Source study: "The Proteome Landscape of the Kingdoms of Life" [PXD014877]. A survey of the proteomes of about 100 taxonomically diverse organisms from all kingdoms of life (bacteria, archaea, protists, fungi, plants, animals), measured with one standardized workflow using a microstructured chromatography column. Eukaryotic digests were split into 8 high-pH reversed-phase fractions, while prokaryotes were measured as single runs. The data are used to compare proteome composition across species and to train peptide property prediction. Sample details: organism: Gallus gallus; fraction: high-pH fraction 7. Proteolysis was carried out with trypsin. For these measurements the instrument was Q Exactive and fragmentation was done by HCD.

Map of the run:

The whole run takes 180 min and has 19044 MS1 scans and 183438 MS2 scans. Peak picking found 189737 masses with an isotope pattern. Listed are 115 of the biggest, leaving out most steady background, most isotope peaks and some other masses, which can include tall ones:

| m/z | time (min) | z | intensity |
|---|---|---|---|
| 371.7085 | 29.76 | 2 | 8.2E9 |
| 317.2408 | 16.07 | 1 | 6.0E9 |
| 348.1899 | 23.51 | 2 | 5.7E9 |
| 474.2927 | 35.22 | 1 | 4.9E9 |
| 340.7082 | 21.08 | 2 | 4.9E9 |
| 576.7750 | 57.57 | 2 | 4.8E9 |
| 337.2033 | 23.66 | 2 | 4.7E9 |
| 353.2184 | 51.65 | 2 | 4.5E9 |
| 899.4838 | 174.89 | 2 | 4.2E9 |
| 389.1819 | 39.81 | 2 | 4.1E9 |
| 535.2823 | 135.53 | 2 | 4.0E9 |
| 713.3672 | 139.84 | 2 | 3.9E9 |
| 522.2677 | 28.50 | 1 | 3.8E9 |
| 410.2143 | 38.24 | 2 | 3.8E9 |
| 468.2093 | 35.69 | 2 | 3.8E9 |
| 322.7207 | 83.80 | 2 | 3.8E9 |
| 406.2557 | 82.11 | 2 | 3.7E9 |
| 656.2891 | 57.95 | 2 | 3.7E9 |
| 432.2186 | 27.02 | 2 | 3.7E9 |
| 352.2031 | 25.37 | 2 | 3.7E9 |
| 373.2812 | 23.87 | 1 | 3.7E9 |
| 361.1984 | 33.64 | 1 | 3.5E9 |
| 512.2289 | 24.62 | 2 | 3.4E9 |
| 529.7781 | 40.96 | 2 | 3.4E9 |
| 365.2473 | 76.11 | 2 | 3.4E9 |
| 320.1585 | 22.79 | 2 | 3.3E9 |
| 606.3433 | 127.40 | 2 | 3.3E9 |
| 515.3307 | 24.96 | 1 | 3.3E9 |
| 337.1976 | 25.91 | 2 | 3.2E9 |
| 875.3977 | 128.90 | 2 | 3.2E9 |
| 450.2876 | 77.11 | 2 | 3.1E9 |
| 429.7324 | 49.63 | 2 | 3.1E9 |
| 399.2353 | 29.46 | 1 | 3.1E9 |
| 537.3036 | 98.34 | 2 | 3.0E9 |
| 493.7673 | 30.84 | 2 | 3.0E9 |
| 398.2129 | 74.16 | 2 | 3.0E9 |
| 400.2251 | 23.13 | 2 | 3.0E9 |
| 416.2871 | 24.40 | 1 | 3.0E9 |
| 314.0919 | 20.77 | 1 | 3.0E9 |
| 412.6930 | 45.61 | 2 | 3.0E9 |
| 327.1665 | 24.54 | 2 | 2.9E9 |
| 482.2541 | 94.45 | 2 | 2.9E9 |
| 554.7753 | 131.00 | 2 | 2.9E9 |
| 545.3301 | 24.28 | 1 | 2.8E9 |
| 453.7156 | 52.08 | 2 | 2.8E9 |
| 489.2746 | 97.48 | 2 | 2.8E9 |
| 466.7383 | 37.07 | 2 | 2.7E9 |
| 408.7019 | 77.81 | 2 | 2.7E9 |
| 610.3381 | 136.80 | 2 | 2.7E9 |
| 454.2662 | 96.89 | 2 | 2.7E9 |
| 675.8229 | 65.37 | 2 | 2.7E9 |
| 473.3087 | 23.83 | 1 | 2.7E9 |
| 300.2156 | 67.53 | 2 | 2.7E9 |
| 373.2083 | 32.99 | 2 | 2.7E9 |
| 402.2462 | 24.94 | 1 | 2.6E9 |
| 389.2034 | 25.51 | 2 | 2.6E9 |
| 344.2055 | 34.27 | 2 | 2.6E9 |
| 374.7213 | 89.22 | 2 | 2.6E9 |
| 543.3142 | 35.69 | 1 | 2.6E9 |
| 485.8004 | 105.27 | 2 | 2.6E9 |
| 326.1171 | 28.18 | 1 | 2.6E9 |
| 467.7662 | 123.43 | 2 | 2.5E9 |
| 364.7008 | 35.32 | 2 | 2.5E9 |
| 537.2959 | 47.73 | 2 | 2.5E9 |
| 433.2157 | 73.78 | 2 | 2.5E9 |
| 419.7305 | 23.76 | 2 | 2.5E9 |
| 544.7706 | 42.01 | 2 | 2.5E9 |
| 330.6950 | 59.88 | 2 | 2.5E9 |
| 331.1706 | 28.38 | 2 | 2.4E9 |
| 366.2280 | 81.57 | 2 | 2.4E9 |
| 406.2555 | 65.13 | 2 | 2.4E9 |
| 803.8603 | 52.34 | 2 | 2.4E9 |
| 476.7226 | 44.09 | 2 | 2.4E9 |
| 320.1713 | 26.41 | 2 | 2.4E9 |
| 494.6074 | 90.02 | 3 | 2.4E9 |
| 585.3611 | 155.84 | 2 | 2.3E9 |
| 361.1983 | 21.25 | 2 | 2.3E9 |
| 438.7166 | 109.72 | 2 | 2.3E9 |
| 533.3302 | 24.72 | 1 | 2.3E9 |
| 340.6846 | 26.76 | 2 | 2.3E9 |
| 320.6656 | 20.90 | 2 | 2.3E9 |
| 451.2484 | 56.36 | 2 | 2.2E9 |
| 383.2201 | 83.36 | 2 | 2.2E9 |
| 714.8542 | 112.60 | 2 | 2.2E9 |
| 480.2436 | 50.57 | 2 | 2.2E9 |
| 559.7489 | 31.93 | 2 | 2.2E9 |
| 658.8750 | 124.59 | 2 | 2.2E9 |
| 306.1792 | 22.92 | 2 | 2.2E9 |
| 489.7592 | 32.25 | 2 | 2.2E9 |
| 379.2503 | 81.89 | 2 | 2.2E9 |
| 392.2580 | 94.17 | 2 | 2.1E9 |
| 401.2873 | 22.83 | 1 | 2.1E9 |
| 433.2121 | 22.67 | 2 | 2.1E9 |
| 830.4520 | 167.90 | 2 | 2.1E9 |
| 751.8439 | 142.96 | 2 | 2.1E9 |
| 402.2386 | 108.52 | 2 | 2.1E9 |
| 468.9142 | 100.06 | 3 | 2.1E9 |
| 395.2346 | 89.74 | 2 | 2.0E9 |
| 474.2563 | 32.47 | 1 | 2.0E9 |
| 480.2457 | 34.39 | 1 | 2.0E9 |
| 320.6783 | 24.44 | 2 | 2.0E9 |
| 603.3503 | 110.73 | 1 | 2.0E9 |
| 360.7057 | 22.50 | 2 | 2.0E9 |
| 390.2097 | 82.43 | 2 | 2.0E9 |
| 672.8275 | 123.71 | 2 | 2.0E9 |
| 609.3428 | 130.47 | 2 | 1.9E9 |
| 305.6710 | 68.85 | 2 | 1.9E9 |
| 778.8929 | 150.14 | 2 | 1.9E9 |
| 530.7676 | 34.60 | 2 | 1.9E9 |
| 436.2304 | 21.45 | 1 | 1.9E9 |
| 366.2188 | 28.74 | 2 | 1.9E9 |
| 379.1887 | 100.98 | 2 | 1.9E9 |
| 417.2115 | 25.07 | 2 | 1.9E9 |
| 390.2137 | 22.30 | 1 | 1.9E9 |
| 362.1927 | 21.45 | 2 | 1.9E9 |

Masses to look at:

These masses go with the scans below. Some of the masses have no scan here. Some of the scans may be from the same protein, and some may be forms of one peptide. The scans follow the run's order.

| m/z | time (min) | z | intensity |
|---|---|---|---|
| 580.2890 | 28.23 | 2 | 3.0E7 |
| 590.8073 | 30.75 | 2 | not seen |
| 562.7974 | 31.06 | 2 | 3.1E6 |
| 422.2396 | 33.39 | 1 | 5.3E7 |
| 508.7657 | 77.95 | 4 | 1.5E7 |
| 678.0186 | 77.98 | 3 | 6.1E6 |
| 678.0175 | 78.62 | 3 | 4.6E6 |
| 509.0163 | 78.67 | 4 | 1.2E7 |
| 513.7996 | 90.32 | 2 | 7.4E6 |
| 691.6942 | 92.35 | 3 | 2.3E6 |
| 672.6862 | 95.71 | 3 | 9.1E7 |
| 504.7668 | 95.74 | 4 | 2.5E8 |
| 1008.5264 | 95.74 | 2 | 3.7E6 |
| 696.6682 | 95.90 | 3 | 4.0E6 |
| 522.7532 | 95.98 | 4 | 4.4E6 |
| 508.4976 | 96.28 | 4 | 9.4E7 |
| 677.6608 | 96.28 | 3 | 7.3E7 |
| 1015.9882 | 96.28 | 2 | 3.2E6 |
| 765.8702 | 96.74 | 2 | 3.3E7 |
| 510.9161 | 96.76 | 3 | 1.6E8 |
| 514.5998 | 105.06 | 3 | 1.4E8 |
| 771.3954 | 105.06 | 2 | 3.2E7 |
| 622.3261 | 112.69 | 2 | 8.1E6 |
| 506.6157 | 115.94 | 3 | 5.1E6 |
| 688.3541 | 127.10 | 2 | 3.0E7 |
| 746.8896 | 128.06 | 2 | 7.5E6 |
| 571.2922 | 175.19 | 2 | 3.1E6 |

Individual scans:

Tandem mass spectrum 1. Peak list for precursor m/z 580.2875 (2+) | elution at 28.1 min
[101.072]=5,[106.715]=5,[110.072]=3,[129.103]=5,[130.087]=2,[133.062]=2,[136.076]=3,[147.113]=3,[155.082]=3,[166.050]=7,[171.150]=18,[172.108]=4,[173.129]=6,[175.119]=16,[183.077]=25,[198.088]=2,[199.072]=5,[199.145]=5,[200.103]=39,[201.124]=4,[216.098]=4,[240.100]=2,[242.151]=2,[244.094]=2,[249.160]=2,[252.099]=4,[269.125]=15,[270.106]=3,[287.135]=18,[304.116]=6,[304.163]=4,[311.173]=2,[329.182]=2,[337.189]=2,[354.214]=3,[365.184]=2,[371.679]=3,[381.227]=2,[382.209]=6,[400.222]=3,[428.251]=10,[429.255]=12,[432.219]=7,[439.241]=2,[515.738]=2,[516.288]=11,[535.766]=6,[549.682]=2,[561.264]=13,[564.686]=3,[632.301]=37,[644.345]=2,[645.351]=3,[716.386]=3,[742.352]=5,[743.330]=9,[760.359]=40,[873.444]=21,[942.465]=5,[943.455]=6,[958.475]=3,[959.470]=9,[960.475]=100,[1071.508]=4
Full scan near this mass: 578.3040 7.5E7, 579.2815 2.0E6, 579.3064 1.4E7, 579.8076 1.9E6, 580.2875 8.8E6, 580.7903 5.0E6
Best match: AQSLQAEQER
Match confidence: 0.99
Assigned peaks: 175.12 (y(1)+), 304.16 (y(2)+), 432.22 (y(3)+), 561.26 (y(4)+), 632.30 (y(5)+), 760.36 (y(6)+), 873.44 (y(7)+), 960.48 (y(8)+), 200.10 (b(2)+), 287.14 (b(3)+), 400.22 (b(4)+), 742.35 (y(6)-H2O+), 743.33 (y(6)-NH3+), 371.68 (y(6)-H2O++), 942.47 (y(8)-H2O+), 943.46 (y(8)-NH3+), 1071.51 (y(9)-NH3+), 535.77 (y(9)-H2O++), 183.08 (b(2)-NH3+), 269.13 (b(3)-H2O+), 270.11 (b(3)-NH3+), 382.21 (b(4)-H2O+), 172.11 (a(2)+), 173.13 (int. SL-CO), 198.09 (int. QS-H2O), 201.12 (int. SL), 216.10 (int. QS), 242.15 (int. LQ), 311.17 (int. QSL-H2O), 329.18 (int. QSL), 101.07 (imm. Q)

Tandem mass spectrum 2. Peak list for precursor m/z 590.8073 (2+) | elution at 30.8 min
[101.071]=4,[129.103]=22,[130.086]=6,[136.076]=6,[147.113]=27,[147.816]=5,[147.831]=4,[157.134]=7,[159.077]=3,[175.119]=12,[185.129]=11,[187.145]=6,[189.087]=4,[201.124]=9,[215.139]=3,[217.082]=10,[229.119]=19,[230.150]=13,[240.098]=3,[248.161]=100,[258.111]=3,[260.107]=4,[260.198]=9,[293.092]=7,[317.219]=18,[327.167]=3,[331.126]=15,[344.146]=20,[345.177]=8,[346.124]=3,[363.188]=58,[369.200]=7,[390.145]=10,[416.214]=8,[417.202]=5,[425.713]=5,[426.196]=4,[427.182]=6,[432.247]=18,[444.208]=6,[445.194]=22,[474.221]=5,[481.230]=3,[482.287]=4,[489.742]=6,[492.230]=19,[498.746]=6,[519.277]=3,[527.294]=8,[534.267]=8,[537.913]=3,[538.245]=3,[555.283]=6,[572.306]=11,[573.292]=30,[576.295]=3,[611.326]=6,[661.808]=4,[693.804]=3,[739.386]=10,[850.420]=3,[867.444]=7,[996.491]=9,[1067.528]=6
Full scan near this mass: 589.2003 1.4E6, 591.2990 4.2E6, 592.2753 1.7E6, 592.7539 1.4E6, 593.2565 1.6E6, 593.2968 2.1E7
Best match: IAEQQEIH(+57.02)R
Match confidence: 0.90
Assigned peaks: 175.12 (y(1)+), 369.20 (y(2)+), 482.29 (y(3)+), 611.33 (y(4)+), 739.39 (y(5)+), 867.44 (y(6)+), 996.49 (y(7)+), 498.75 (y(7)++), 1067.53 (y(8)+), 534.27 (y(8)++), 185.13 (b(2)+), 850.42 (y(6)-NH3+), 425.71 (y(6)-NH3++), 489.74 (y(7)-H2O++), 157.13 (a(2)+), 101.07 (imm. Q)

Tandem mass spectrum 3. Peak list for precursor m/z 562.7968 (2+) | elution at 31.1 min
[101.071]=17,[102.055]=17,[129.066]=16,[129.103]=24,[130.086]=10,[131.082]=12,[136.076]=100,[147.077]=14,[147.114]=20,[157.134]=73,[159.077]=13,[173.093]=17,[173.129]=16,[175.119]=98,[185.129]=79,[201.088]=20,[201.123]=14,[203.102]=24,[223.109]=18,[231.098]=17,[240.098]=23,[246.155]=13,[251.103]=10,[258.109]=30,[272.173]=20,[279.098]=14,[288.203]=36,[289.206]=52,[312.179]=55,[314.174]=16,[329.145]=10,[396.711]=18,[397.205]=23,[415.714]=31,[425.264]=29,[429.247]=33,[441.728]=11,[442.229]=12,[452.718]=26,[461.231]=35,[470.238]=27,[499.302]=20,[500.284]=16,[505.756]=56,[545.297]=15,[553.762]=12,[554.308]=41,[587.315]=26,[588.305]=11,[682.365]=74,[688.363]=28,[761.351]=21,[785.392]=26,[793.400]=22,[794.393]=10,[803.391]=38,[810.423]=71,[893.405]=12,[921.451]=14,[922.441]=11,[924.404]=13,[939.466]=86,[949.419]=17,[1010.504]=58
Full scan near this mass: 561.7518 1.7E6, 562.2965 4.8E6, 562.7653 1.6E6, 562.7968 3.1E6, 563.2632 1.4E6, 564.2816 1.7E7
Best match: IAEQQEIHR at M+1
Match confidence: 0.99
Assigned peaks: 175.12 (y(1)+), 312.18 (y(2)+), 425.26 (y(3)+), 554.31 (y(4)+), 682.37 (y(5)+), 810.42 (y(6)+), 939.47 (y(7)+), 470.24 (y(7)++), 1010.50 (y(8)+), 505.76 (y(8)++), 185.13 (b(2)+), 314.17 (b(3)+), 442.23 (b(4)+), 793.40 (y(6)-NH3+), 396.71 (y(6)-H2O++), 397.21 (y(6)-NH3++), 921.45 (y(7)-H2O+), 922.44 (y(7)-NH3+), 461.23 (y(7)-H2O++), 157.13 (a(2)+), 173.09 (int. AE-CO), 201.09 (int. AE), 240.10 (int. EQ-H2O), 258.11 (int. EQ), 329.15 (int. AEQ), 101.07 (imm. Q), 102.06 (imm. E)

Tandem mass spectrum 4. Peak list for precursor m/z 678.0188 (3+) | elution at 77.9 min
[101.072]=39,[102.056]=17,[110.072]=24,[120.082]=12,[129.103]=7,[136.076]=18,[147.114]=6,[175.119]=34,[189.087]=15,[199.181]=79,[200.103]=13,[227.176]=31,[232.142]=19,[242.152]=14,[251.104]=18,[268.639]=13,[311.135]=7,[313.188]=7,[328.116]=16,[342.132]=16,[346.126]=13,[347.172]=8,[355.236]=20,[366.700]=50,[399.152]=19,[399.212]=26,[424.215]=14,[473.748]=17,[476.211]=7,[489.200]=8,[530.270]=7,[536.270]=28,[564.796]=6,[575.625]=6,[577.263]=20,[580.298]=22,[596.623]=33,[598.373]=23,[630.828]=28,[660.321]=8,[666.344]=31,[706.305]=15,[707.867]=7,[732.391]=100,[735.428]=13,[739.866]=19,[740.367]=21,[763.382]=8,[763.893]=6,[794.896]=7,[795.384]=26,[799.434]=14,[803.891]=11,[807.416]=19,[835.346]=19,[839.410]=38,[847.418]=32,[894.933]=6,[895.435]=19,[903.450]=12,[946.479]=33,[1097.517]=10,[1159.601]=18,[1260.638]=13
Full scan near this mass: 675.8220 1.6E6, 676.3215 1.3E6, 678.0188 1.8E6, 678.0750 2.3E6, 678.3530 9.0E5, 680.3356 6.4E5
Best match: LLQAQM(+15.99)ATGGVVDPVHSHR
Match confidence: 0.99
Assigned peaks: 175.12 (y(1)+), 399.21 (y(3)+), 536.27 (y(4)+), 268.64 (y(4)++), 732.39 (y(6)+), 366.70 (y(6)++), 847.42 (y(7)+), 424.22 (y(7)++), 946.48 (y(8)+), 473.75 (y(8)++), 1159.60 (y(11)+), 580.30 (y(11)++), 1260.64 (y(12)+), 630.83 (y(12)++), 666.34 (y(13)++), 739.87 (y(14)++), 803.89 (y(15)++), 839.41 (y(16)++), 903.45 (y(17)++), 227.18 (b(2)+), 355.24 (b(3)+), 707.87 (y(14)-CH4SO++), 794.90 (y(15)-H2O++), 795.38 (y(15)-NH3++), 807.42 (y(16)-CH4SO++), 894.93 (y(17)-NH3++), 199.18 (a(2)+), 200.10 (int. QA), 242.15 (int. LQ), 313.19 (int. LQA), 101.07 (imm. Q), 110.07 (imm. H), 740.37 (y(14)++ isotope)

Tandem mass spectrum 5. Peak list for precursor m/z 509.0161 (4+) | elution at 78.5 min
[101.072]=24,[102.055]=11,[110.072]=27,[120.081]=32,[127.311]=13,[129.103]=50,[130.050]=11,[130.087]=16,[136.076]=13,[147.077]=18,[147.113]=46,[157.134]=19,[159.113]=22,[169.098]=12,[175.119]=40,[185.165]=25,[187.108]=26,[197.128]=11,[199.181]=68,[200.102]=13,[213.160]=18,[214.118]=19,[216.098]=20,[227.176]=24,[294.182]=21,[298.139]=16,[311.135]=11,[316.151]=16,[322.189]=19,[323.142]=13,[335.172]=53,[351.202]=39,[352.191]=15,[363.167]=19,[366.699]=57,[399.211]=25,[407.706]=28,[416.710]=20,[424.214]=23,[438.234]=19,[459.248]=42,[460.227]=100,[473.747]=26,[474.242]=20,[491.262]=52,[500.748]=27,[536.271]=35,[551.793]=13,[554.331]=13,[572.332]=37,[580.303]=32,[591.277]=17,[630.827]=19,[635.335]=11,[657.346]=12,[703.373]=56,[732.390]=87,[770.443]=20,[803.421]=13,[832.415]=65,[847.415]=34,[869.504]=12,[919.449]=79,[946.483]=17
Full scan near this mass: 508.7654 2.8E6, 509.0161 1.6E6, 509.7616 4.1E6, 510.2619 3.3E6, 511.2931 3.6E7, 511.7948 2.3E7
Best match: LLQAQM(+15.99)ATGGVVDPVHSHR at M+1
Match confidence: 0.99
Assigned peaks: 175.12 (y(1)+), 399.21 (y(3)+), 536.27 (y(4)+), 635.34 (y(5)+), 732.39 (y(6)+), 366.70 (y(6)++), 847.42 (y(7)+), 424.21 (y(7)++), 946.48 (y(8)+), 473.75 (y(8)++), 551.79 (y(10)++), 580.30 (y(11)++), 630.83 (y(12)++), 227.18 (b(2)+), 554.33 (b(5)+), 657.35 (y(13)-H2O++), 199.18 (a(2)+), 214.12 (int. GGV), 216.10 (int. TGG), 101.07 (imm. Q), 110.07 (imm. H)

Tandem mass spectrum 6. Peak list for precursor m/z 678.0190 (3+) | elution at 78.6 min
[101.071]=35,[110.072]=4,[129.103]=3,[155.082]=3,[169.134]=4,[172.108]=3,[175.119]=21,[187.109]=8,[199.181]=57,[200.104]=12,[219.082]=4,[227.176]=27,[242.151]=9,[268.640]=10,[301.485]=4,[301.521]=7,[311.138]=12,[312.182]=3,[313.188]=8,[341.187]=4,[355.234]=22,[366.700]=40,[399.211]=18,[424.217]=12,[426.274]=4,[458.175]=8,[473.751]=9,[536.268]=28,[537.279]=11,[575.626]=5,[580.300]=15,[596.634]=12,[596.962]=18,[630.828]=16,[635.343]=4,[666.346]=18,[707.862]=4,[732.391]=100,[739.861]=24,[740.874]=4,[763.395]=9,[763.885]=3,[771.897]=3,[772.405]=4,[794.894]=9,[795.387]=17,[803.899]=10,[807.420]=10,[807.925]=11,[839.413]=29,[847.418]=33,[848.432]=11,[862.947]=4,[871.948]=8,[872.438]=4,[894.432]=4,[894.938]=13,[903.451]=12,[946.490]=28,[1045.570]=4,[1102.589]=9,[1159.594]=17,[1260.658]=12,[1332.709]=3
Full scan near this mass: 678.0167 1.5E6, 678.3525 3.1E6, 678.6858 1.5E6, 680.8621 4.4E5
The same precursor as scan 4. Shared peaks include that scan's y(11)++, y(12)+, y(12)++, y(13)++, y(14)++, y(15)++, y(16)++ and y(17)++.
Best match: LLQAQM(+15.99)ATGGVVDPVHSHR
Match confidence: 0.99
Assigned peaks: 175.12 (y(1)+), 312.18 (y(2)+), 399.21 (y(3)+), 536.27 (y(4)+), 268.64 (y(4)++), 635.34 (y(5)+), 732.39 (y(6)+), 366.70 (y(6)++), 847.42 (y(7)+), 424.22 (y(7)++), 946.49 (y(8)+), 473.75 (y(8)++), 1045.57 (y(9)+), 1102.59 (y(10)+), 1159.59 (y(11)+), 580.30 (y(11)++), 1260.66 (y(12)+), 630.83 (y(12)++), 666.35 (y(13)++), 739.86 (y(14)++), 803.90 (y(15)++), 839.41 (y(16)++), 903.45 (y(17)++), 227.18 (b(2)+), 355.23 (b(3)+), 426.27 (b(4)+), 772.41 (b(7)+), 707.86 (y(14)-CH4SO++), 771.90 (y(15)-CH4SO++), 794.89 (y(15)-H2O++), 795.39 (y(15)-NH3++), 894.43 (y(17)-H2O++), 894.94 (y(17)-NH3++), 199.18 (a(2)+), 172.11 (int. QA-CO), 200.10 (int. QA), 219.08 (int. M(+15.99)A), 242.15 (int. LQ), 313.19 (int. LQA), 101.07 (imm. Q), 110.07 (imm. H)

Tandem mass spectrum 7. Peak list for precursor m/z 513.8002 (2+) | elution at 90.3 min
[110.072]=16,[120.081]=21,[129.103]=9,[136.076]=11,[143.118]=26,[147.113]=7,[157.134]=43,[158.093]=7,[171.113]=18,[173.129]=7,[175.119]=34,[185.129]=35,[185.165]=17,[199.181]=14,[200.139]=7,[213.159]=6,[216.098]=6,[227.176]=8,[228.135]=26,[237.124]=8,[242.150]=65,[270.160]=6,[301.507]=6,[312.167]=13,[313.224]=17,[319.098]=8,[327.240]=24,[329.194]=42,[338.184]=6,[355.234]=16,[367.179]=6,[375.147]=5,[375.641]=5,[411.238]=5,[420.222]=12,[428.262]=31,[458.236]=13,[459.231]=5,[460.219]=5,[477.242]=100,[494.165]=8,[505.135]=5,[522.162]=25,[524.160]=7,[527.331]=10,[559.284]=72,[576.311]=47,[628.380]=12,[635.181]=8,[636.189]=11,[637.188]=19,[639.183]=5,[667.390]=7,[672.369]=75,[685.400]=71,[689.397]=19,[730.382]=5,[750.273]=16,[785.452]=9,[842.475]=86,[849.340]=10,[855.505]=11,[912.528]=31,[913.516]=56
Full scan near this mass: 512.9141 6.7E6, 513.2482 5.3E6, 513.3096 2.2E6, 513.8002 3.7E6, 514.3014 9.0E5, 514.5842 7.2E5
Best match: IAGLLTEPGR
Match confidence: 0.99
Assigned peaks: 175.12 (y(1)+), 329.19 (y(3)+), 458.24 (y(4)+), 559.28 (y(5)+), 672.37 (y(6)+), 785.45 (y(7)+), 842.48 (y(8)+), 913.52 (y(9)+), 185.13 (b(2)+), 242.15 (b(3)+), 355.23 (b(4)+), 158.09 (y(1)-NH3+), 312.17 (y(3)-NH3+), 157.13 (a(2)+), 327.24 (a(4)+), 143.12 (int. GL-CO), 171.11 (int. GL), 199.18 (int. LL-CO), 227.18 (int. LL)

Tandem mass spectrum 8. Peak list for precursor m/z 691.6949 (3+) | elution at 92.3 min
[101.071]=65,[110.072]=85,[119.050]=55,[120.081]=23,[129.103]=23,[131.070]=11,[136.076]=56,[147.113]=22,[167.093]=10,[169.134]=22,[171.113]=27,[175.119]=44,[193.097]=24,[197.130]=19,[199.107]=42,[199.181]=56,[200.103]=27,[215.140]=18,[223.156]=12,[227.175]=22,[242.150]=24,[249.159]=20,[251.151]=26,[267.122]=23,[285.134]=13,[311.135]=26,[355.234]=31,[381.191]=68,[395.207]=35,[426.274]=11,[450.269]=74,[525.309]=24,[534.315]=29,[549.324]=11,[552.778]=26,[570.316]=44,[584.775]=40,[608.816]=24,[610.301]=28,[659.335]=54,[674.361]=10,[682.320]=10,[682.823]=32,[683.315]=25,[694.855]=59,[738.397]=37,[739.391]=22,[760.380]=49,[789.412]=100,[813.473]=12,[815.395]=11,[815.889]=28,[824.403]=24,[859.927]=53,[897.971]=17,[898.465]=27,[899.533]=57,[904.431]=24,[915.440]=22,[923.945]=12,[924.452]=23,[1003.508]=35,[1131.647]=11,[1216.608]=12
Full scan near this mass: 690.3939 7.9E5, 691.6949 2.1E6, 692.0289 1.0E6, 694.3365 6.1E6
Best match: LLQAQMATGGVVDPVHSH(+57.02)R
Match confidence: 0.35
Other candidates: LLQAQMATGGVVDPVH(+57.02)SHR, probability 0.35
The fragments leave the site open.
Assigned peaks for the leading candidate: 175.12 (y(1)+), 789.41 (y(6)+), 395.21 (y(6)++), 904.43 (y(7)+), 1003.51 (y(8)+), 1216.61 (y(11)+), 608.82 (y(11)++), 659.34 (y(12)++), 694.86 (y(13)++), 760.38 (y(14)++), 824.40 (y(15)++), 859.93 (y(16)++), 923.95 (y(17)++), 227.18 (b(2)+), 355.23 (b(3)+), 426.27 (b(4)+), 674.36 (y(5)-H2O+), 815.40 (y(15)-H2O++), 815.89 (y(15)-NH3++), 915.44 (y(17)-NH3++), 738.40 (b(7)-H2O+), 739.39 (b(7)-NH3+), 199.18 (a(2)+), 169.13 (int. PV-CO), 197.13 (int. PV), 200.10 (int. QA), 242.15 (int. LQ), 101.07 (imm. Q), 110.07 (imm. H), 924.45 (y(17)++ isotope)

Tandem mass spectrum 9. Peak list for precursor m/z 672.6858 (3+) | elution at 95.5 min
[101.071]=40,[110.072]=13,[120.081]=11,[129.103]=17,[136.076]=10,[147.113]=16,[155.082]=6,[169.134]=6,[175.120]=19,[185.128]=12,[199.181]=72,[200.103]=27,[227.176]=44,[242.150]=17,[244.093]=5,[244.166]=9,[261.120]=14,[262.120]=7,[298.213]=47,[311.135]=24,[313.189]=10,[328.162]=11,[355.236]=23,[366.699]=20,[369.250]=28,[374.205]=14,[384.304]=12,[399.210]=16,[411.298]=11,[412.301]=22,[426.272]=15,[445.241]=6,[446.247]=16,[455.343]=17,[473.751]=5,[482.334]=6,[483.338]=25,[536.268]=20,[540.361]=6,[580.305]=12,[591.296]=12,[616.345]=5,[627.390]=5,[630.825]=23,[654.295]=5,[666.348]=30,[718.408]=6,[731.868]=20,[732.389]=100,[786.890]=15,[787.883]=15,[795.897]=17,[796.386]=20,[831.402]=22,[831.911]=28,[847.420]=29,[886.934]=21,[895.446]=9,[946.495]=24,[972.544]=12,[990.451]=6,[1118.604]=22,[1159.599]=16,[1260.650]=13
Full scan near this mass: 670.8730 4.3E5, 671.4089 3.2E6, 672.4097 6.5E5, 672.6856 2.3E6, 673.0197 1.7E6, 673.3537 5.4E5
Relative to scan 4, this peptide measures about 16.00 Da lighter. Recurring here: scan 4's y(7)+, y(8)+, y(8)++, y(11)+, y(11)++, y(12)+, y(12)++ and y(13)++. Moved by the same mass, divided by the ion's charge: scan 4's y(14)++ to 731.87, y(15)++ to 795.90, y(17)++ to 895.45.
Best match: LLQAQMATGGVVDPVHSHR
Match confidence: 0.99
Assigned peaks: 175.12 (y(1)+), 399.21 (y(3)+), 536.27 (y(4)+), 732.39 (y(6)+), 366.70 (y(6)++), 847.42 (y(7)+), 946.50 (y(8)+), 473.75 (y(8)++), 1159.60 (y(11)+), 580.31 (y(11)++), 1260.65 (y(12)+), 630.83 (y(12)++), 666.35 (y(13)++), 731.87 (y(14)++), 795.90 (y(15)++), 895.45 (y(17)++), 227.18 (b(2)+), 355.24 (b(3)+), 426.27 (b(4)+), 786.89 (y(15)-H2O++), 886.93 (y(17)-NH3++), 199.18 (a(2)+), 200.10 (int. QA), 242.15 (int. LQ), 313.19 (int. LQA), 328.16 (int. QAQ), 101.07 (imm. Q), 110.07 (imm. H)

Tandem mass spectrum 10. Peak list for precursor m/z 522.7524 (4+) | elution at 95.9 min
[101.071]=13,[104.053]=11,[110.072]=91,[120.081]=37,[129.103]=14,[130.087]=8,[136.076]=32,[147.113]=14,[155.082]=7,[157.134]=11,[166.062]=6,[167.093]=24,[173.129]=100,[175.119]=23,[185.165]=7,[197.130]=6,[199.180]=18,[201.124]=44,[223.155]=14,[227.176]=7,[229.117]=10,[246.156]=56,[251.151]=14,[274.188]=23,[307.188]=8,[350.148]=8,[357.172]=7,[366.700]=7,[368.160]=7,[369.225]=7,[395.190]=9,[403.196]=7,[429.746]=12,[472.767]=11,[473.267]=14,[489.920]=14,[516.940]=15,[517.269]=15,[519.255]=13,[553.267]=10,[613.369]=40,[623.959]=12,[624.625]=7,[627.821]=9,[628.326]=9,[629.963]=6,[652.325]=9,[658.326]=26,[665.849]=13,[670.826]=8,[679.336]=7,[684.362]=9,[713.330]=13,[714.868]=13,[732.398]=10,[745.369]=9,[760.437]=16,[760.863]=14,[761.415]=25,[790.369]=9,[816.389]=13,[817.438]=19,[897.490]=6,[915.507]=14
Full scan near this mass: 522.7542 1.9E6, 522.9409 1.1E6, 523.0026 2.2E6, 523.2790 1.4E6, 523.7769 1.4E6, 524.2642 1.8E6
Best match: SLETHYQQFLQH(+57.02)SADAR
Match confidence: 0.75
Assigned peaks: 175.12 (y(1)+), 246.16 (y(2)+), 519.26 (y(5)+), 713.33 (y(6)+), 357.17 (y(6)++), 679.34 (y(11)++), 760.86 (y(12)++), 553.27 (y(13)+++), 629.96 (y(15)+++), 201.12 (b(2)+), 670.83 (y(11)-NH3++), 173.13 (a(2)+), 350.15 (int. ETH-H2O), 368.16 (int. ETH), 101.07 (imm. Q), 110.07 (imm. H), 120.08 (imm. F), 136.08 (imm. Y)

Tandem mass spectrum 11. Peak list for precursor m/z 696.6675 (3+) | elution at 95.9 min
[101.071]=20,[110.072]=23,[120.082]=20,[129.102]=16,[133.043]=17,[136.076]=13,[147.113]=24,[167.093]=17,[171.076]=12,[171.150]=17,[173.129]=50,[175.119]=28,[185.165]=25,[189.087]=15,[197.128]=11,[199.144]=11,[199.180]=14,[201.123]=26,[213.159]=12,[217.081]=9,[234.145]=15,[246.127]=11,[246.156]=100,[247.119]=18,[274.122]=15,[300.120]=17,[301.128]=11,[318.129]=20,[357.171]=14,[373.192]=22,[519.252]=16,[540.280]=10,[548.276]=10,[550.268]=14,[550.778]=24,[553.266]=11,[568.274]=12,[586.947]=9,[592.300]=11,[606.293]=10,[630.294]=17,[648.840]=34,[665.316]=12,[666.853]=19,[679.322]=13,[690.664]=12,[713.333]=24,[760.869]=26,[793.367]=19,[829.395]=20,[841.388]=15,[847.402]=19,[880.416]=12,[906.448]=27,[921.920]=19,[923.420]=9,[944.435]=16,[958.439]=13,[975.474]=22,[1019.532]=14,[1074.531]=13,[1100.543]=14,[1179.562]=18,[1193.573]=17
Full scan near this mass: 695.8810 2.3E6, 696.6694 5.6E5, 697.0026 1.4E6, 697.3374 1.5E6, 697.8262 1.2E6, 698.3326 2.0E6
Best match: SLETHYQQFLQH(+57.02)SADAR
Match confidence: 0.75
Assigned peaks: 175.12 (y(1)+), 246.16 (y(2)+), 519.25 (y(5)+), 713.33 (y(6)+), 357.17 (y(6)++), 841.39 (y(7)+), 760.87 (y(12)++), 829.40 (y(13)++), 586.95 (y(14)+++), 944.44 (y(15)++), 201.12 (b(2)+), 568.27 (b(5)+), 921.92 (b(15)++), 606.29 (y(10)-H2O++), 550.27 (b(5)-H2O+), 173.13 (a(2)+), 540.28 (a(5)+), 690.66 (prec-H2O+++), 301.13 (int. HY), 101.07 (imm. Q), 110.07 (imm. H), 120.08 (imm. F), 136.08 (imm. Y)

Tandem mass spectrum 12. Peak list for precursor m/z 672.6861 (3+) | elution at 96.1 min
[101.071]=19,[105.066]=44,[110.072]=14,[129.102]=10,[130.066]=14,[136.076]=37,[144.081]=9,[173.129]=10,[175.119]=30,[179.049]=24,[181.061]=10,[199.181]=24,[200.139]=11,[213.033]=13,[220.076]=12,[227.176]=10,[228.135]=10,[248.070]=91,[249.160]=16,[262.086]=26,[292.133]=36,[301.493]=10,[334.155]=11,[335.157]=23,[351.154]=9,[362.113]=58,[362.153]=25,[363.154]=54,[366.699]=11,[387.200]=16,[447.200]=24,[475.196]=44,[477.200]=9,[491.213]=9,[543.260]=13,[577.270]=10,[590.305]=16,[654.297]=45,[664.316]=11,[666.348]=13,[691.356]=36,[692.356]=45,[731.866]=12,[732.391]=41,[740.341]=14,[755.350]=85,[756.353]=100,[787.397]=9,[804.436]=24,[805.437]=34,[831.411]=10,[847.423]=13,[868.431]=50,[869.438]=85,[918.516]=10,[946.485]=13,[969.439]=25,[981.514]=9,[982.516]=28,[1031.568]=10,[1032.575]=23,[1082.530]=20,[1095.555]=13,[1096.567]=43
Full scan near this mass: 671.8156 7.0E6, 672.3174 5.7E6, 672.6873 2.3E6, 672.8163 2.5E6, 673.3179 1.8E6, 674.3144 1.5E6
The same precursor as scan 9. Recurring here: that scan's b(2)+, y(1)+, y(6)+, y(6)++, y(7)+, y(8)+, y(13)++ and y(14)++.
Best match: LLQAQMATGGVVDPVHSHR
Match confidence: 0.90
Assigned peaks: 175.12 (y(1)+), 732.39 (y(6)+), 366.70 (y(6)++), 847.42 (y(7)+), 946.49 (y(8)+), 666.35 (y(13)++), 731.87 (y(14)++), 831.41 (y(16)++), 227.18 (b(2)+), 199.18 (a(2)+), 101.07 (imm. Q), 110.07 (imm. H)

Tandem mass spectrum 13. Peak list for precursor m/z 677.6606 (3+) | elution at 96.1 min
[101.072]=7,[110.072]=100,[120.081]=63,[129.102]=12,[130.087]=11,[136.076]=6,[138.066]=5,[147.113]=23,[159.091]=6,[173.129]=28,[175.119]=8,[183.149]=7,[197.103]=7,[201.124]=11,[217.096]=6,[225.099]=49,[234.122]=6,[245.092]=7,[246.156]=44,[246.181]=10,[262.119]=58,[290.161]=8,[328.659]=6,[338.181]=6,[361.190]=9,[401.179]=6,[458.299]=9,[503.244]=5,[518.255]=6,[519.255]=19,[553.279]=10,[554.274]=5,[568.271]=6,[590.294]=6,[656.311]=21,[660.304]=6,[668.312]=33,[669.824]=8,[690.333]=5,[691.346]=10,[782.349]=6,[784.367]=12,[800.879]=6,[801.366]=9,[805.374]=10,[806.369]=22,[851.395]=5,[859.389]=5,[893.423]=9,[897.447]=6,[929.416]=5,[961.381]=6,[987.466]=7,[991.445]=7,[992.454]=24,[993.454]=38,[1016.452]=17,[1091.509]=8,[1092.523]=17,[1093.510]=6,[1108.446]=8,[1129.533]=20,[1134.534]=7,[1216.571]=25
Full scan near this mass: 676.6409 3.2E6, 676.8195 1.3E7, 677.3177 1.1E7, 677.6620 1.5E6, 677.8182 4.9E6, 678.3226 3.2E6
Best match: SLETHYQQFLQHSADAR
Match confidence: 0.99
Assigned peaks: 175.12 (y(1)+), 246.16 (y(2)+), 361.19 (y(3)+), 519.26 (y(5)+), 656.31 (y(6)+), 328.66 (y(6)++), 784.37 (y(7)+), 897.45 (y(8)+), 800.88 (y(13)++), 851.40 (y(14)++), 201.12 (b(2)+), 568.27 (b(5)+), 859.39 (b(7)+), 987.47 (b(8)+), 1134.53 (b(9)+), 893.42 (b(15)++), 173.13 (a(2)+), 197.10 (int. HS-CO), 225.10 (int. HS), 101.07 (imm. Q), 110.07 (imm. H), 120.08 (imm. F), 136.08 (imm. Y)

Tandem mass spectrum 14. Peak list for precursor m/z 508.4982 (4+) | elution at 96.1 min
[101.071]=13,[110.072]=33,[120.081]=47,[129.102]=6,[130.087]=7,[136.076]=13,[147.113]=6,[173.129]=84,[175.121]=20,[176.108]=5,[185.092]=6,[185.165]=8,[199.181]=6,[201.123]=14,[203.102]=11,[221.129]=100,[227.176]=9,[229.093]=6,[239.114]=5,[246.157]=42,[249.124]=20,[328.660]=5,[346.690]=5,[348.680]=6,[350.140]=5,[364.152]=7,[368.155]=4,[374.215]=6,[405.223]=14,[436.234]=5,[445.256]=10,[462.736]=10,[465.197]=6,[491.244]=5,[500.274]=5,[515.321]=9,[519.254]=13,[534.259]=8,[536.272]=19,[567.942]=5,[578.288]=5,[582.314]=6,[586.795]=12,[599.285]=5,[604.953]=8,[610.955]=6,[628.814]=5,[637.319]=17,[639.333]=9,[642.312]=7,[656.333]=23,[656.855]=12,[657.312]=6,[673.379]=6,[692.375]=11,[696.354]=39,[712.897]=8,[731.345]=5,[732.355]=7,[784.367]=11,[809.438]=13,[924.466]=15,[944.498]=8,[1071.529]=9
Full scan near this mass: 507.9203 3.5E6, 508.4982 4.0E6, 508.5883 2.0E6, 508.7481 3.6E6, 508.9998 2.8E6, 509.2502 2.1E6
The same neutral mass as scan 13, in a different charge state and at about the same time. Shared peaks include scan 13's b(2)+, y(1)+, y(2)+, y(5)+, y(6)++ and y(7)+.
Best match: SLETHYQQFLQHSADAR
Match confidence: 0.99
Assigned peaks: 175.12 (y(1)+), 246.16 (y(2)+), 519.25 (y(5)+), 328.66 (y(6)++), 784.37 (y(7)+), 586.80 (y(10)++), 732.36 (y(12)++), 534.26 (y(13)+++), 567.94 (y(14)+++), 610.96 (y(15)+++), 201.12 (b(2)+), 642.31 (y(11)-NH3++), 173.13 (a(2)+), 368.16 (int. ETH), 101.07 (imm. Q), 110.07 (imm. H), 120.08 (imm. F), 136.08 (imm. Y)

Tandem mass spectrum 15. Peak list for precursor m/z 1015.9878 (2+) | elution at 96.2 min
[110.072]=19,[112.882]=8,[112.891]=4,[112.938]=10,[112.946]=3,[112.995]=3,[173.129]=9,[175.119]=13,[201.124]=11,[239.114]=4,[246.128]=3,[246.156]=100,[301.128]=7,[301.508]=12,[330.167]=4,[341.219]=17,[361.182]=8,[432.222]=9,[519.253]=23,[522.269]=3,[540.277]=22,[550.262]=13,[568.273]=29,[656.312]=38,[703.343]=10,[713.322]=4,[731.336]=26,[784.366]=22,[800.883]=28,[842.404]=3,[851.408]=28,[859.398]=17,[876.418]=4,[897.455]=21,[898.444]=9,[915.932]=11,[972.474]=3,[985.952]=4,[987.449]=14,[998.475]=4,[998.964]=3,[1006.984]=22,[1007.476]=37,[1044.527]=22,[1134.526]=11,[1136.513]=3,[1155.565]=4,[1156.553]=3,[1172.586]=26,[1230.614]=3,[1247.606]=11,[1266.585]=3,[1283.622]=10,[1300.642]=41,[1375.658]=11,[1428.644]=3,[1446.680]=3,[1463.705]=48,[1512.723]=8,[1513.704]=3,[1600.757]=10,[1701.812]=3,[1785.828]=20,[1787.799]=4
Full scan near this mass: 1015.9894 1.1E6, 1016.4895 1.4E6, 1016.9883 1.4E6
Same neutral mass as scan 13, in a different charge state and at about the same time. The peaks in common include scan 13's y(2)+, y(3)+, y(5)+, y(6)+, y(7)+, y(8)+, y(13)++ and y(14)++.
Best match: SLETHYQQFLQHSADAR
Match confidence: 0.99
Assigned peaks: 175.12 (y(1)+), 246.16 (y(2)+), 361.18 (y(3)+), 432.22 (y(4)+), 519.25 (y(5)+), 656.31 (y(6)+), 784.37 (y(7)+), 897.46 (y(8)+), 1044.53 (y(9)+), 1172.59 (y(10)+), 1300.64 (y(11)+), 1463.71 (y(12)+), 1600.76 (y(13)+), 800.88 (y(13)++), 1701.81 (y(14)+), 851.41 (y(14)++), 915.93 (y(15)++), 972.47 (y(16)++), 201.12 (b(2)+), 330.17 (b(3)+), 568.27 (b(5)+), 731.34 (b(6)+), 859.40 (b(7)+), 987.45 (b(8)+), 1134.53 (b(9)+), 1247.61 (b(10)+), 1375.66 (b(11)+), 1512.72 (b(12)+), 1785.83 (b(15)+), 1155.57 (y(10)-NH3+), 1283.62 (y(11)-NH3+), 1446.68 (y(12)-NH3+), 842.40 (y(14)-H2O++), 550.26 (b(5)-H2O+), 713.32 (b(6)-H2O+), 173.13 (a(2)+), 540.28 (a(5)+), 703.34 (a(6)+), 1006.98 (prec-H2O++), 1007.48 (prec-NH3++), 239.11 (int. TH), 301.13 (int. HY), 110.07 (imm. H)

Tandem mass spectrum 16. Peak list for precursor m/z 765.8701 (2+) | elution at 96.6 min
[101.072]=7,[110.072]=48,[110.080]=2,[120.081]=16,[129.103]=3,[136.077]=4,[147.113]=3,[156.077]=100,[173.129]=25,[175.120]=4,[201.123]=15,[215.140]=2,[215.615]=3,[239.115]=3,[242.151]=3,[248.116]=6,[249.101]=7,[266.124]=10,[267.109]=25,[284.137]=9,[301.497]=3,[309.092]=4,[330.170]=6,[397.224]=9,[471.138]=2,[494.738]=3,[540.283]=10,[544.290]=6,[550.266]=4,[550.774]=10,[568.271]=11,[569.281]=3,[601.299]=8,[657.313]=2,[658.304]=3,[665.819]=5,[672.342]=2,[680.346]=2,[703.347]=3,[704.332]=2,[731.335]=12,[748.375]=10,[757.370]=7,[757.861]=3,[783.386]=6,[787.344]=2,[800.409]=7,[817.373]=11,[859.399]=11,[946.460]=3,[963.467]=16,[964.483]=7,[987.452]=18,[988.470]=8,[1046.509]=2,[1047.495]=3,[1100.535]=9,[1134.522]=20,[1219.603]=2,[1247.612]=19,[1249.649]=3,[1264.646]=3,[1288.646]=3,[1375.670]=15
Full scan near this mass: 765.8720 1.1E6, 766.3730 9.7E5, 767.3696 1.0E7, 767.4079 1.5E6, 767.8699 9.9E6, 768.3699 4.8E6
Relative to scan 13, the neutral mass is about 500.23 Da lighter. Recurring here: that scan's b(2)+, b(5)+, b(7)+, b(8)+ and b(9)+. Shifted by that mass, divided by the ion's charge: scan 13's y(6)+ to 156.08 (y(1)+ here), y(7)+ to 284.14 (y(2)+ here), y(13)++ to 550.77 (y(8)++ here).
Best match: SLETHYQQFLQH
Match confidence: 0.99
Assigned peaks: 156.08 (y(1)+), 284.14 (y(2)+), 397.22 (y(3)+), 544.29 (y(4)+), 672.34 (y(5)+), 800.41 (y(6)+), 963.47 (y(7)+), 1100.54 (y(8)+), 550.77 (y(8)++), 601.30 (y(9)++), 665.82 (y(10)++), 201.12 (b(2)+), 330.17 (b(3)+), 568.27 (b(5)+), 731.34 (b(6)+), 859.40 (b(7)+), 987.45 (b(8)+), 1134.52 (b(9)+), 1247.61 (b(10)+), 1375.67 (b(11)+), 266.12 (y(2)-H2O+), 267.11 (y(2)-NH3+), 783.39 (y(6)-NH3+), 946.46 (y(7)-NH3+), 550.27 (b(5)-H2O+), 173.13 (a(2)+), 540.28 (a(5)+), 703.35 (a(6)+), 757.37 (prec-NH3++), 239.12 (int. TH), 242.15 (int. LQ), 101.07 (imm. Q), 110.07 (imm. H), 120.08 (imm. F), 136.08 (imm. Y)

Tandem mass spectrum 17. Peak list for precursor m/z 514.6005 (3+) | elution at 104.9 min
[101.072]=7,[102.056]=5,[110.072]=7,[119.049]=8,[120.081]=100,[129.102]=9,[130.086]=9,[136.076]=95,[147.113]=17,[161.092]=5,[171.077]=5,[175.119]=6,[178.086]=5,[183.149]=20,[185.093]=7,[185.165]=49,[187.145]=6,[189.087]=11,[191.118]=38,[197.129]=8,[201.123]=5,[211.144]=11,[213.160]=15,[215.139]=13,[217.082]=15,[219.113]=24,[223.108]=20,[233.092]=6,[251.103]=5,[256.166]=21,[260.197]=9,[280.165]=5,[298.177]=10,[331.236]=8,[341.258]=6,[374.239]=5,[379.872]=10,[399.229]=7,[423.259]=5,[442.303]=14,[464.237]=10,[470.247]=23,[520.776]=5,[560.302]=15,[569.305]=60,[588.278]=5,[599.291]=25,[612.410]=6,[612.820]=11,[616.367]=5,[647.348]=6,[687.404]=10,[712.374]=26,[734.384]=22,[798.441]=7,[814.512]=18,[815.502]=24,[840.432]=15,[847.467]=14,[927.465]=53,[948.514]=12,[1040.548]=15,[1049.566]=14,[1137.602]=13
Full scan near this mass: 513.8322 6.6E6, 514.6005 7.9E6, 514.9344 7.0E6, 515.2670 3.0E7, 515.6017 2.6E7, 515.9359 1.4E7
Best match: YSELTTLSSHYIK
Match confidence: 0.99
Assigned peaks: 147.11 (y(1)+), 260.20 (y(2)+), 423.26 (y(3)+), 647.35 (y(5)+), 734.38 (y(6)+), 847.47 (y(7)+), 948.51 (y(8)+), 1049.57 (y(9)+), 251.10 (b(2)+), 129.10 (y(1)-H2O+), 130.09 (y(1)-NH3+), 233.09 (b(2)-H2O+), 223.11 (a(2)+), 102.06 (imm. E), 110.07 (imm. H), 136.08 (imm. Y)

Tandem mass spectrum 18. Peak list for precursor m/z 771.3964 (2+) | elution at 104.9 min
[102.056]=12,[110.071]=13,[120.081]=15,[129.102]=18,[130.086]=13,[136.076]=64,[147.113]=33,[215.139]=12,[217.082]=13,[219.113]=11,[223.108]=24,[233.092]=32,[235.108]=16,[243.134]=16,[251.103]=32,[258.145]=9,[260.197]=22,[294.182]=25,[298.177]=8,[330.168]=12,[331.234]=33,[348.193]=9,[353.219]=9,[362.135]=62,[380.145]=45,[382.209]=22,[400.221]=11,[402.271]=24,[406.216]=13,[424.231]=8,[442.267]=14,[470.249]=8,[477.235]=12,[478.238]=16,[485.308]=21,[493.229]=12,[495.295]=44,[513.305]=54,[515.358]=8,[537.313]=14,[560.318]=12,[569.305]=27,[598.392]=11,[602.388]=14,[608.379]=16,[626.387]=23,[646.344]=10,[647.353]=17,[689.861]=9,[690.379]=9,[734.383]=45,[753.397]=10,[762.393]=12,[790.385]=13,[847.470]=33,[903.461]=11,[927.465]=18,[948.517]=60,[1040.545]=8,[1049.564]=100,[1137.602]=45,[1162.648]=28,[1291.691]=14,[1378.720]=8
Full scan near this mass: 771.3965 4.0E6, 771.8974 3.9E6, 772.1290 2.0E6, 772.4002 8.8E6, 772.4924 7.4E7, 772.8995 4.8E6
The same neutral mass as scan 17, at another charge and at about the same time. Shared peaks include that scan's b(2)+, y(1)+, y(2)+, y(5)+, y(6)+, y(7)+, y(8)+ and y(9)+.
Best match: YSELTTLSSHYIK
Match confidence: 0.99
Assigned peaks: 147.11 (y(1)+), 260.20 (y(2)+), 560.32 (y(4)+), 647.35 (y(5)+), 734.38 (y(6)+), 847.47 (y(7)+), 948.52 (y(8)+), 1049.56 (y(9)+), 1162.65 (y(10)+), 1291.69 (y(11)+), 646.34 (y(11)++), 1378.72 (y(12)+), 689.86 (y(12)++), 251.10 (b(2)+), 380.15 (b(3)+), 493.23 (b(4)+), 129.10 (y(1)-H2O+), 130.09 (y(1)-NH3+), 233.09 (b(2)-H2O+), 362.14 (b(3)-H2O+), 223.11 (a(2)+), 762.39 (prec-H2O++), 215.14 (int. LT), 217.08 (int. SE), 243.13 (int. EL), 330.17 (int. SEL), 102.06 (imm. E), 110.07 (imm. H), 136.08 (imm. Y)

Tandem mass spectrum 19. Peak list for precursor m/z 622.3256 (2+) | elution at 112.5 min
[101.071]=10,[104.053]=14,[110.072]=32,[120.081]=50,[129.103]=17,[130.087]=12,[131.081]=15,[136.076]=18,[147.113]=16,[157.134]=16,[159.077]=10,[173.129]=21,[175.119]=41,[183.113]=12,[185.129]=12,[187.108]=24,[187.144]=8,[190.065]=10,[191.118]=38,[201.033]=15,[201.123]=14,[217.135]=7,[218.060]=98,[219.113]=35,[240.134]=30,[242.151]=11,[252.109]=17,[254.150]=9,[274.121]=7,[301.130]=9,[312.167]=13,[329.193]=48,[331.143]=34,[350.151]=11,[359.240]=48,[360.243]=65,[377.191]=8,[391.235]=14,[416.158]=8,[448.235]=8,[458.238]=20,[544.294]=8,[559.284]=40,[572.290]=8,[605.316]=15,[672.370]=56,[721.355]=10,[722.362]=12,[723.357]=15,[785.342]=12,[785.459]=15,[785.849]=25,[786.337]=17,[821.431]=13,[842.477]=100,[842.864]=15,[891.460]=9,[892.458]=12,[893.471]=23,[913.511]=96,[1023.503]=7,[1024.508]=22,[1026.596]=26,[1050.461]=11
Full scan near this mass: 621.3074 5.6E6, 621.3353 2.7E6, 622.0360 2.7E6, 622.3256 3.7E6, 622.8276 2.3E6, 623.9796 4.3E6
Against scan 7, the neutral mass is about 217.05 Da heavier. The peaks in common include scan 7's y(1)+, y(3)+, y(4)+, y(5)+, y(6)+, y(7)+, y(8)+ and y(9)+. Shifted by that mass: that scan's b(4)+ to 572.29 (b(6)+ here).
Best match: GC(+57.02)IAGLLTEPGR
Match confidence: 0.99
Assigned peaks: 175.12 (y(1)+), 329.19 (y(3)+), 458.24 (y(4)+), 559.28 (y(5)+), 672.37 (y(6)+), 785.46 (y(7)+), 842.48 (y(8)+), 913.51 (y(9)+), 1026.60 (y(10)+), 218.06 (b(2)+), 331.14 (b(3)+), 572.29 (b(6)+), 312.17 (y(3)-NH3+), 190.07 (a(2)+), 544.29 (a(6)+), 157.13 (int. IA-CO), 185.13 (int. IA), 242.15 (int. IAG), 274.12 (int. C(+57.02)I)

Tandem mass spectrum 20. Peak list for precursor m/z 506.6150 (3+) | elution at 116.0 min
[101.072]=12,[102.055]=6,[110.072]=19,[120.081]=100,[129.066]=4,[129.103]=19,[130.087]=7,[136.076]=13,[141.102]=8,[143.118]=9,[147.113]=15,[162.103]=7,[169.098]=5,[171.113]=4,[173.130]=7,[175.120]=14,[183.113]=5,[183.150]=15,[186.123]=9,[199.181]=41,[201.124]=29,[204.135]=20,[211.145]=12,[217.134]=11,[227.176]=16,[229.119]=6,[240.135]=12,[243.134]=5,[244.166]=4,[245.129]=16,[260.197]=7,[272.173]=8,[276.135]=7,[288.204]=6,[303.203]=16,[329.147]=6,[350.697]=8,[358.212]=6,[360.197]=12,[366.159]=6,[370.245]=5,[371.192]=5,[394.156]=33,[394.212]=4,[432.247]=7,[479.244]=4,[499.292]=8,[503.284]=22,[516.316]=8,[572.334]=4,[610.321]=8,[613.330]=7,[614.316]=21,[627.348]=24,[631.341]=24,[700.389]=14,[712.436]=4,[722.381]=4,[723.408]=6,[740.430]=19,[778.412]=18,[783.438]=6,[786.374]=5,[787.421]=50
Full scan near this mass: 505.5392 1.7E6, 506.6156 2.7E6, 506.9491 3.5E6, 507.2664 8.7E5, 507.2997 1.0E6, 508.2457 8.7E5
Best match: AK(+57.02)LEQLFQAEVGK
Match confidence: 0.55
Other candidates: (+57.02)-AKLEQLFQAEVGK, probability 0.30
The fragments leave the site open.
Assigned peaks for the leading candidate: 147.11 (y(1)+), 204.14 (y(2)+), 303.20 (y(3)+), 432.25 (y(4)+), 503.28 (y(5)+), 631.34 (y(6)+), 778.41 (y(7)+), 370.25 (b(3)+), 499.29 (b(4)+), 627.35 (b(5)+), 740.43 (b(6)+), 129.10 (y(1)-H2O+), 130.09 (y(1)-NH3+), 186.12 (y(2)-H2O+), 613.33 (y(6)-H2O+), 614.32 (y(6)-NH3+), 240.14 (b(2)-NH3+), 610.32 (b(5)-NH3+), 723.41 (b(6)-NH3+), 712.44 (a(6)+), 201.12 (int. EV-CO), 229.12 (int. EV), 243.13 (int. LE), 276.14 (int. FQ), 329.15 (int. QAE), 371.19 (int. LEQ), 101.07 (imm. Q), 102.06 (imm. E), 120.08 (imm. F)

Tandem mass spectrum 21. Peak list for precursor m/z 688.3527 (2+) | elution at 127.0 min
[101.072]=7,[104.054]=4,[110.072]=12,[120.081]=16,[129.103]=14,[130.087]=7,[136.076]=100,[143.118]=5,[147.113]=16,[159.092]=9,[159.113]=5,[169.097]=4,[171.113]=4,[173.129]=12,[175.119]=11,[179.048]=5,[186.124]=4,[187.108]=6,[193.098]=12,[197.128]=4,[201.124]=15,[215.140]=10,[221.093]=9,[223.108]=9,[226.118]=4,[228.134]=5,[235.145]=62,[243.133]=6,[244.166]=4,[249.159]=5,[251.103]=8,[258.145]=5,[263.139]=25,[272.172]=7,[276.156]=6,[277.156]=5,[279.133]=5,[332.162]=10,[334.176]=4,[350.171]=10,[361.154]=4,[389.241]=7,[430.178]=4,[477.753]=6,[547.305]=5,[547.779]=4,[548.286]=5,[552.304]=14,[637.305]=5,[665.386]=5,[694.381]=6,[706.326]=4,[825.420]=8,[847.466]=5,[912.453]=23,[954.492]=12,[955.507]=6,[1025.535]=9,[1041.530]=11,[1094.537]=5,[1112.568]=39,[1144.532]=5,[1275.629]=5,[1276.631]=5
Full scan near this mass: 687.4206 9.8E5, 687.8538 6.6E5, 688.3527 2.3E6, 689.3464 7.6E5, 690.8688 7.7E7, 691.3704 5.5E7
Best match: VYSLSC(+57.02)IYLEK at M+1
Match confidence: 0.99
Assigned peaks: 147.11 (y(1)+), 276.16 (y(2)+), 389.24 (y(3)+), 552.30 (y(4)+), 665.39 (y(5)+), 825.42 (y(6)+), 912.45 (y(7)+), 1025.54 (y(8)+), 1112.57 (y(9)+), 1275.63 (y(10)+), 263.14 (b(2)+), 350.17 (b(3)+), 129.10 (y(1)-H2O+), 130.09 (y(1)-NH3+), 258.15 (y(2)-H2O+), 547.78 (y(9)-H2O++), 332.16 (b(3)-H2O+), 235.15 (a(2)+), 173.13 (int. SL-CO), 201.12 (int. SL), 215.14 (int. LE-CO), 223.11 (int. YS-CO), 243.13 (int. LE), 249.16 (int. IY-CO), 251.10 (int. YS), 277.16 (int. IY), 361.15 (int. LSC(+57.02)), 136.08 (imm. Y), 548.29 (y(9)-H2O++ isotope), 1276.63 (y(10)+ isotope)

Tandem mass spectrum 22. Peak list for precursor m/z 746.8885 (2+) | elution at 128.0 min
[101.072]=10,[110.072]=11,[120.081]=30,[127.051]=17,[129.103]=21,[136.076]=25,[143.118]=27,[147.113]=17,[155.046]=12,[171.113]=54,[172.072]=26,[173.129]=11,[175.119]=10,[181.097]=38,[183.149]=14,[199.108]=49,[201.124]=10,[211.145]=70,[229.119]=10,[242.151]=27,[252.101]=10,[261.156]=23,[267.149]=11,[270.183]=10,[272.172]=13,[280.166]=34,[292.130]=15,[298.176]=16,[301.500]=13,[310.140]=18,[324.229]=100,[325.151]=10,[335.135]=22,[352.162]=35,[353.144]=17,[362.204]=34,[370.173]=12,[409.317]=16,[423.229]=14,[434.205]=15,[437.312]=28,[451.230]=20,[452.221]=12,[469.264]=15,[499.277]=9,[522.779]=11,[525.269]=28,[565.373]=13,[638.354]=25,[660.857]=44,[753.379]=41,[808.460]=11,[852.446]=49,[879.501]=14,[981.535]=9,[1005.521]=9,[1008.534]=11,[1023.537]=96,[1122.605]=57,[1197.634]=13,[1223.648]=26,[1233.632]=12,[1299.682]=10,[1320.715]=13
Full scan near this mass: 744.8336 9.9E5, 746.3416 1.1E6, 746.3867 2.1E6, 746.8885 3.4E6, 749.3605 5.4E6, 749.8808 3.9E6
Best match: unknown

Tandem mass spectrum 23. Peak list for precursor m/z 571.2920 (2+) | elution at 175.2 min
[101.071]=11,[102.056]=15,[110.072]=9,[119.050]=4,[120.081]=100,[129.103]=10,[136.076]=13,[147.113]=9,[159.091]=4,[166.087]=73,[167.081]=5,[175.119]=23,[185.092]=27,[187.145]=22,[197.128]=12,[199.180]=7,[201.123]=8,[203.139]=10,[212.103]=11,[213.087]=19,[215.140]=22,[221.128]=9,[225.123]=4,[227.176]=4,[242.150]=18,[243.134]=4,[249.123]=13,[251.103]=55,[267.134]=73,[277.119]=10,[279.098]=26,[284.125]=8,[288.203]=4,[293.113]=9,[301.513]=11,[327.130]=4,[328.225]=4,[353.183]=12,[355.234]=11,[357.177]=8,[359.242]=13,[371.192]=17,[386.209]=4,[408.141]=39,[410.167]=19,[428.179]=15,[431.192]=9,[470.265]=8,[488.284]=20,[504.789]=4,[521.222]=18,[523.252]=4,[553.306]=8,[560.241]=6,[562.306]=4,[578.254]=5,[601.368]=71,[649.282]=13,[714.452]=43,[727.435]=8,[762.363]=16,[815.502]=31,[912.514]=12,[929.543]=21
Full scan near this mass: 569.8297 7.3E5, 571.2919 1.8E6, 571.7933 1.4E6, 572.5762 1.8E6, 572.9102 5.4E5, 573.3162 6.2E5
Best match: DYELQLITF
Match confidence: 0.99
Assigned peaks: 166.09 (y(1)+), 267.13 (y(2)+), 279.10 (b(2)+), 408.14 (b(3)+), 521.22 (b(4)+), 649.28 (b(5)+), 762.36 (b(6)+), 249.12 (y(2)-H2O+), 251.10 (a(2)+), 328.23 (int. LIT), 353.18 (int. ELQ-H2O), 355.23 (int. LQL), 371.19 (int. ELQ), 101.07 (imm. Q), 102.06 (imm. E), 120.08 (imm. F), 136.08 (imm. Y)

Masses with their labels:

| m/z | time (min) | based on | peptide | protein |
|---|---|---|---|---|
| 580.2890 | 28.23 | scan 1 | AQSLQAEQER | Desmoplakin spectrin-like domain-containing protein (A0A8V0Y0I0) |
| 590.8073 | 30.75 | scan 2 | IAEQQEIH(+57.02)R | Desmoplakin spectrin-like domain-containing protein (A0A8V0Y0I0) |
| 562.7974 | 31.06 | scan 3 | IAEQQEIHR at M+1 | Desmoplakin spectrin-like domain-containing protein (A0A8V0Y0I0) |
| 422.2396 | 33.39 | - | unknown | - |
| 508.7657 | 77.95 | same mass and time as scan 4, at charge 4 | LLQAQM(+15.99)ATGGVVDPVHSHR | Desmoplakin spectrin-like domain-containing protein (A0A8V0Y0I0) |
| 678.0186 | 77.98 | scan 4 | LLQAQM(+15.99)ATGGVVDPVHSHR | Desmoplakin spectrin-like domain-containing protein (A0A8V0Y0I0) |
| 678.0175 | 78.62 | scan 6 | LLQAQM(+15.99)ATGGVVDPVHSHR | Desmoplakin spectrin-like domain-containing protein (A0A8V0Y0I0) |
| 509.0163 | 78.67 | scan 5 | LLQAQM(+15.99)ATGGVVDPVHSHR at M+1 | Desmoplakin spectrin-like domain-containing protein (A0A8V0Y0I0) |
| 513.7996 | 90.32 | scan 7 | IAGLLTEPGR | Desmoplakin spectrin-like domain-containing protein (A0A8V0Y0I0) |
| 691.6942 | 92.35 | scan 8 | LLQAQMATGGVVDPVHSH(+57.02)R (only a guess) | Desmoplakin spectrin-like domain-containing protein (A0A8V0Y0I0), if the peptide is right |
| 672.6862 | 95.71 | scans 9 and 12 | LLQAQMATGGVVDPVHSHR | Desmoplakin spectrin-like domain-containing protein (A0A8V0Y0I0) |
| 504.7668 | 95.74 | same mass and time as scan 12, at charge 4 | LLQAQMATGGVVDPVHSHR | Desmoplakin spectrin-like domain-containing protein (A0A8V0Y0I0) |
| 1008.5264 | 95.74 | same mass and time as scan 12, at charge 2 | LLQAQMATGGVVDPVHSHR | Desmoplakin spectrin-like domain-containing protein (A0A8V0Y0I0) |
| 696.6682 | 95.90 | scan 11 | SLETHYQQFLQH(+57.02)SADAR (uncertain) | Desmoplakin spectrin-like domain-containing protein (A0A8V0Y0I0), if the peptide is right |
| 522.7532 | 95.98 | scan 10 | SLETHYQQFLQH(+57.02)SADAR (uncertain) | Desmoplakin spectrin-like domain-containing protein (A0A8V0Y0I0), if the peptide is right |
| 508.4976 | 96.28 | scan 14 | SLETHYQQFLQHSADAR | Desmoplakin spectrin-like domain-containing protein (A0A8V0Y0I0) |
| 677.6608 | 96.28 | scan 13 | SLETHYQQFLQHSADAR | Desmoplakin spectrin-like domain-containing protein (A0A8V0Y0I0) |
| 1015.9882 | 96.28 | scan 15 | SLETHYQQFLQHSADAR | Desmoplakin spectrin-like domain-containing protein (A0A8V0Y0I0) |
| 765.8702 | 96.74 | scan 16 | SLETHYQQFLQH | Desmoplakin spectrin-like domain-containing protein (A0A8V0Y0I0) |
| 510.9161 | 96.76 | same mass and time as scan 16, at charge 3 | SLETHYQQFLQH | Desmoplakin spectrin-like domain-containing protein (A0A8V0Y0I0) |
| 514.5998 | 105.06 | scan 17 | YSELTTLSSHYIK | Desmoplakin spectrin-like domain-containing protein (A0A8V0Y0I0) |
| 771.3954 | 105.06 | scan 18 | YSELTTLSSHYIK | Desmoplakin spectrin-like domain-containing protein (A0A8V0Y0I0) |
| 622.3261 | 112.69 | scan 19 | GC(+57.02)IAGLLTEPGR | Desmoplakin spectrin-like domain-containing protein (A0A8V0Y0I0) |
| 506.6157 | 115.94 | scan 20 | AK(+57.02)LEQLFQAEVGK (site uncertain) | Desmoplakin spectrin-like domain-containing protein (A0A8V0Y0I0) |
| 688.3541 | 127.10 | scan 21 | VYSLSC(+57.02)IYLEK at M+1 | Desmoplakin spectrin-like domain-containing protein (A0A8V0Y0I0) |
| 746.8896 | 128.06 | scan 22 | unknown | - |
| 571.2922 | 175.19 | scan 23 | DYELQLITF | Desmoplakin spectrin-like domain-containing protein (A0A8V0Y0I0) |

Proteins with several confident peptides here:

- Scans 1, 2, 3, 4, 5, 6, 7, 9, 12, 13, 14, 15, 16, 17, 18, 19, 20, 21 and 23: 11 peptides of Desmoplakin spectrin-like domain-containing protein (LOC107050955, A0A8V0Y0I0). These scans cover residues 111-127, 206-214, 260-270, 463-471, 505-517, 567-589, 753-764 and 862-880 of its 2615 residues. Scans 8, 10 and 11 may belong here too.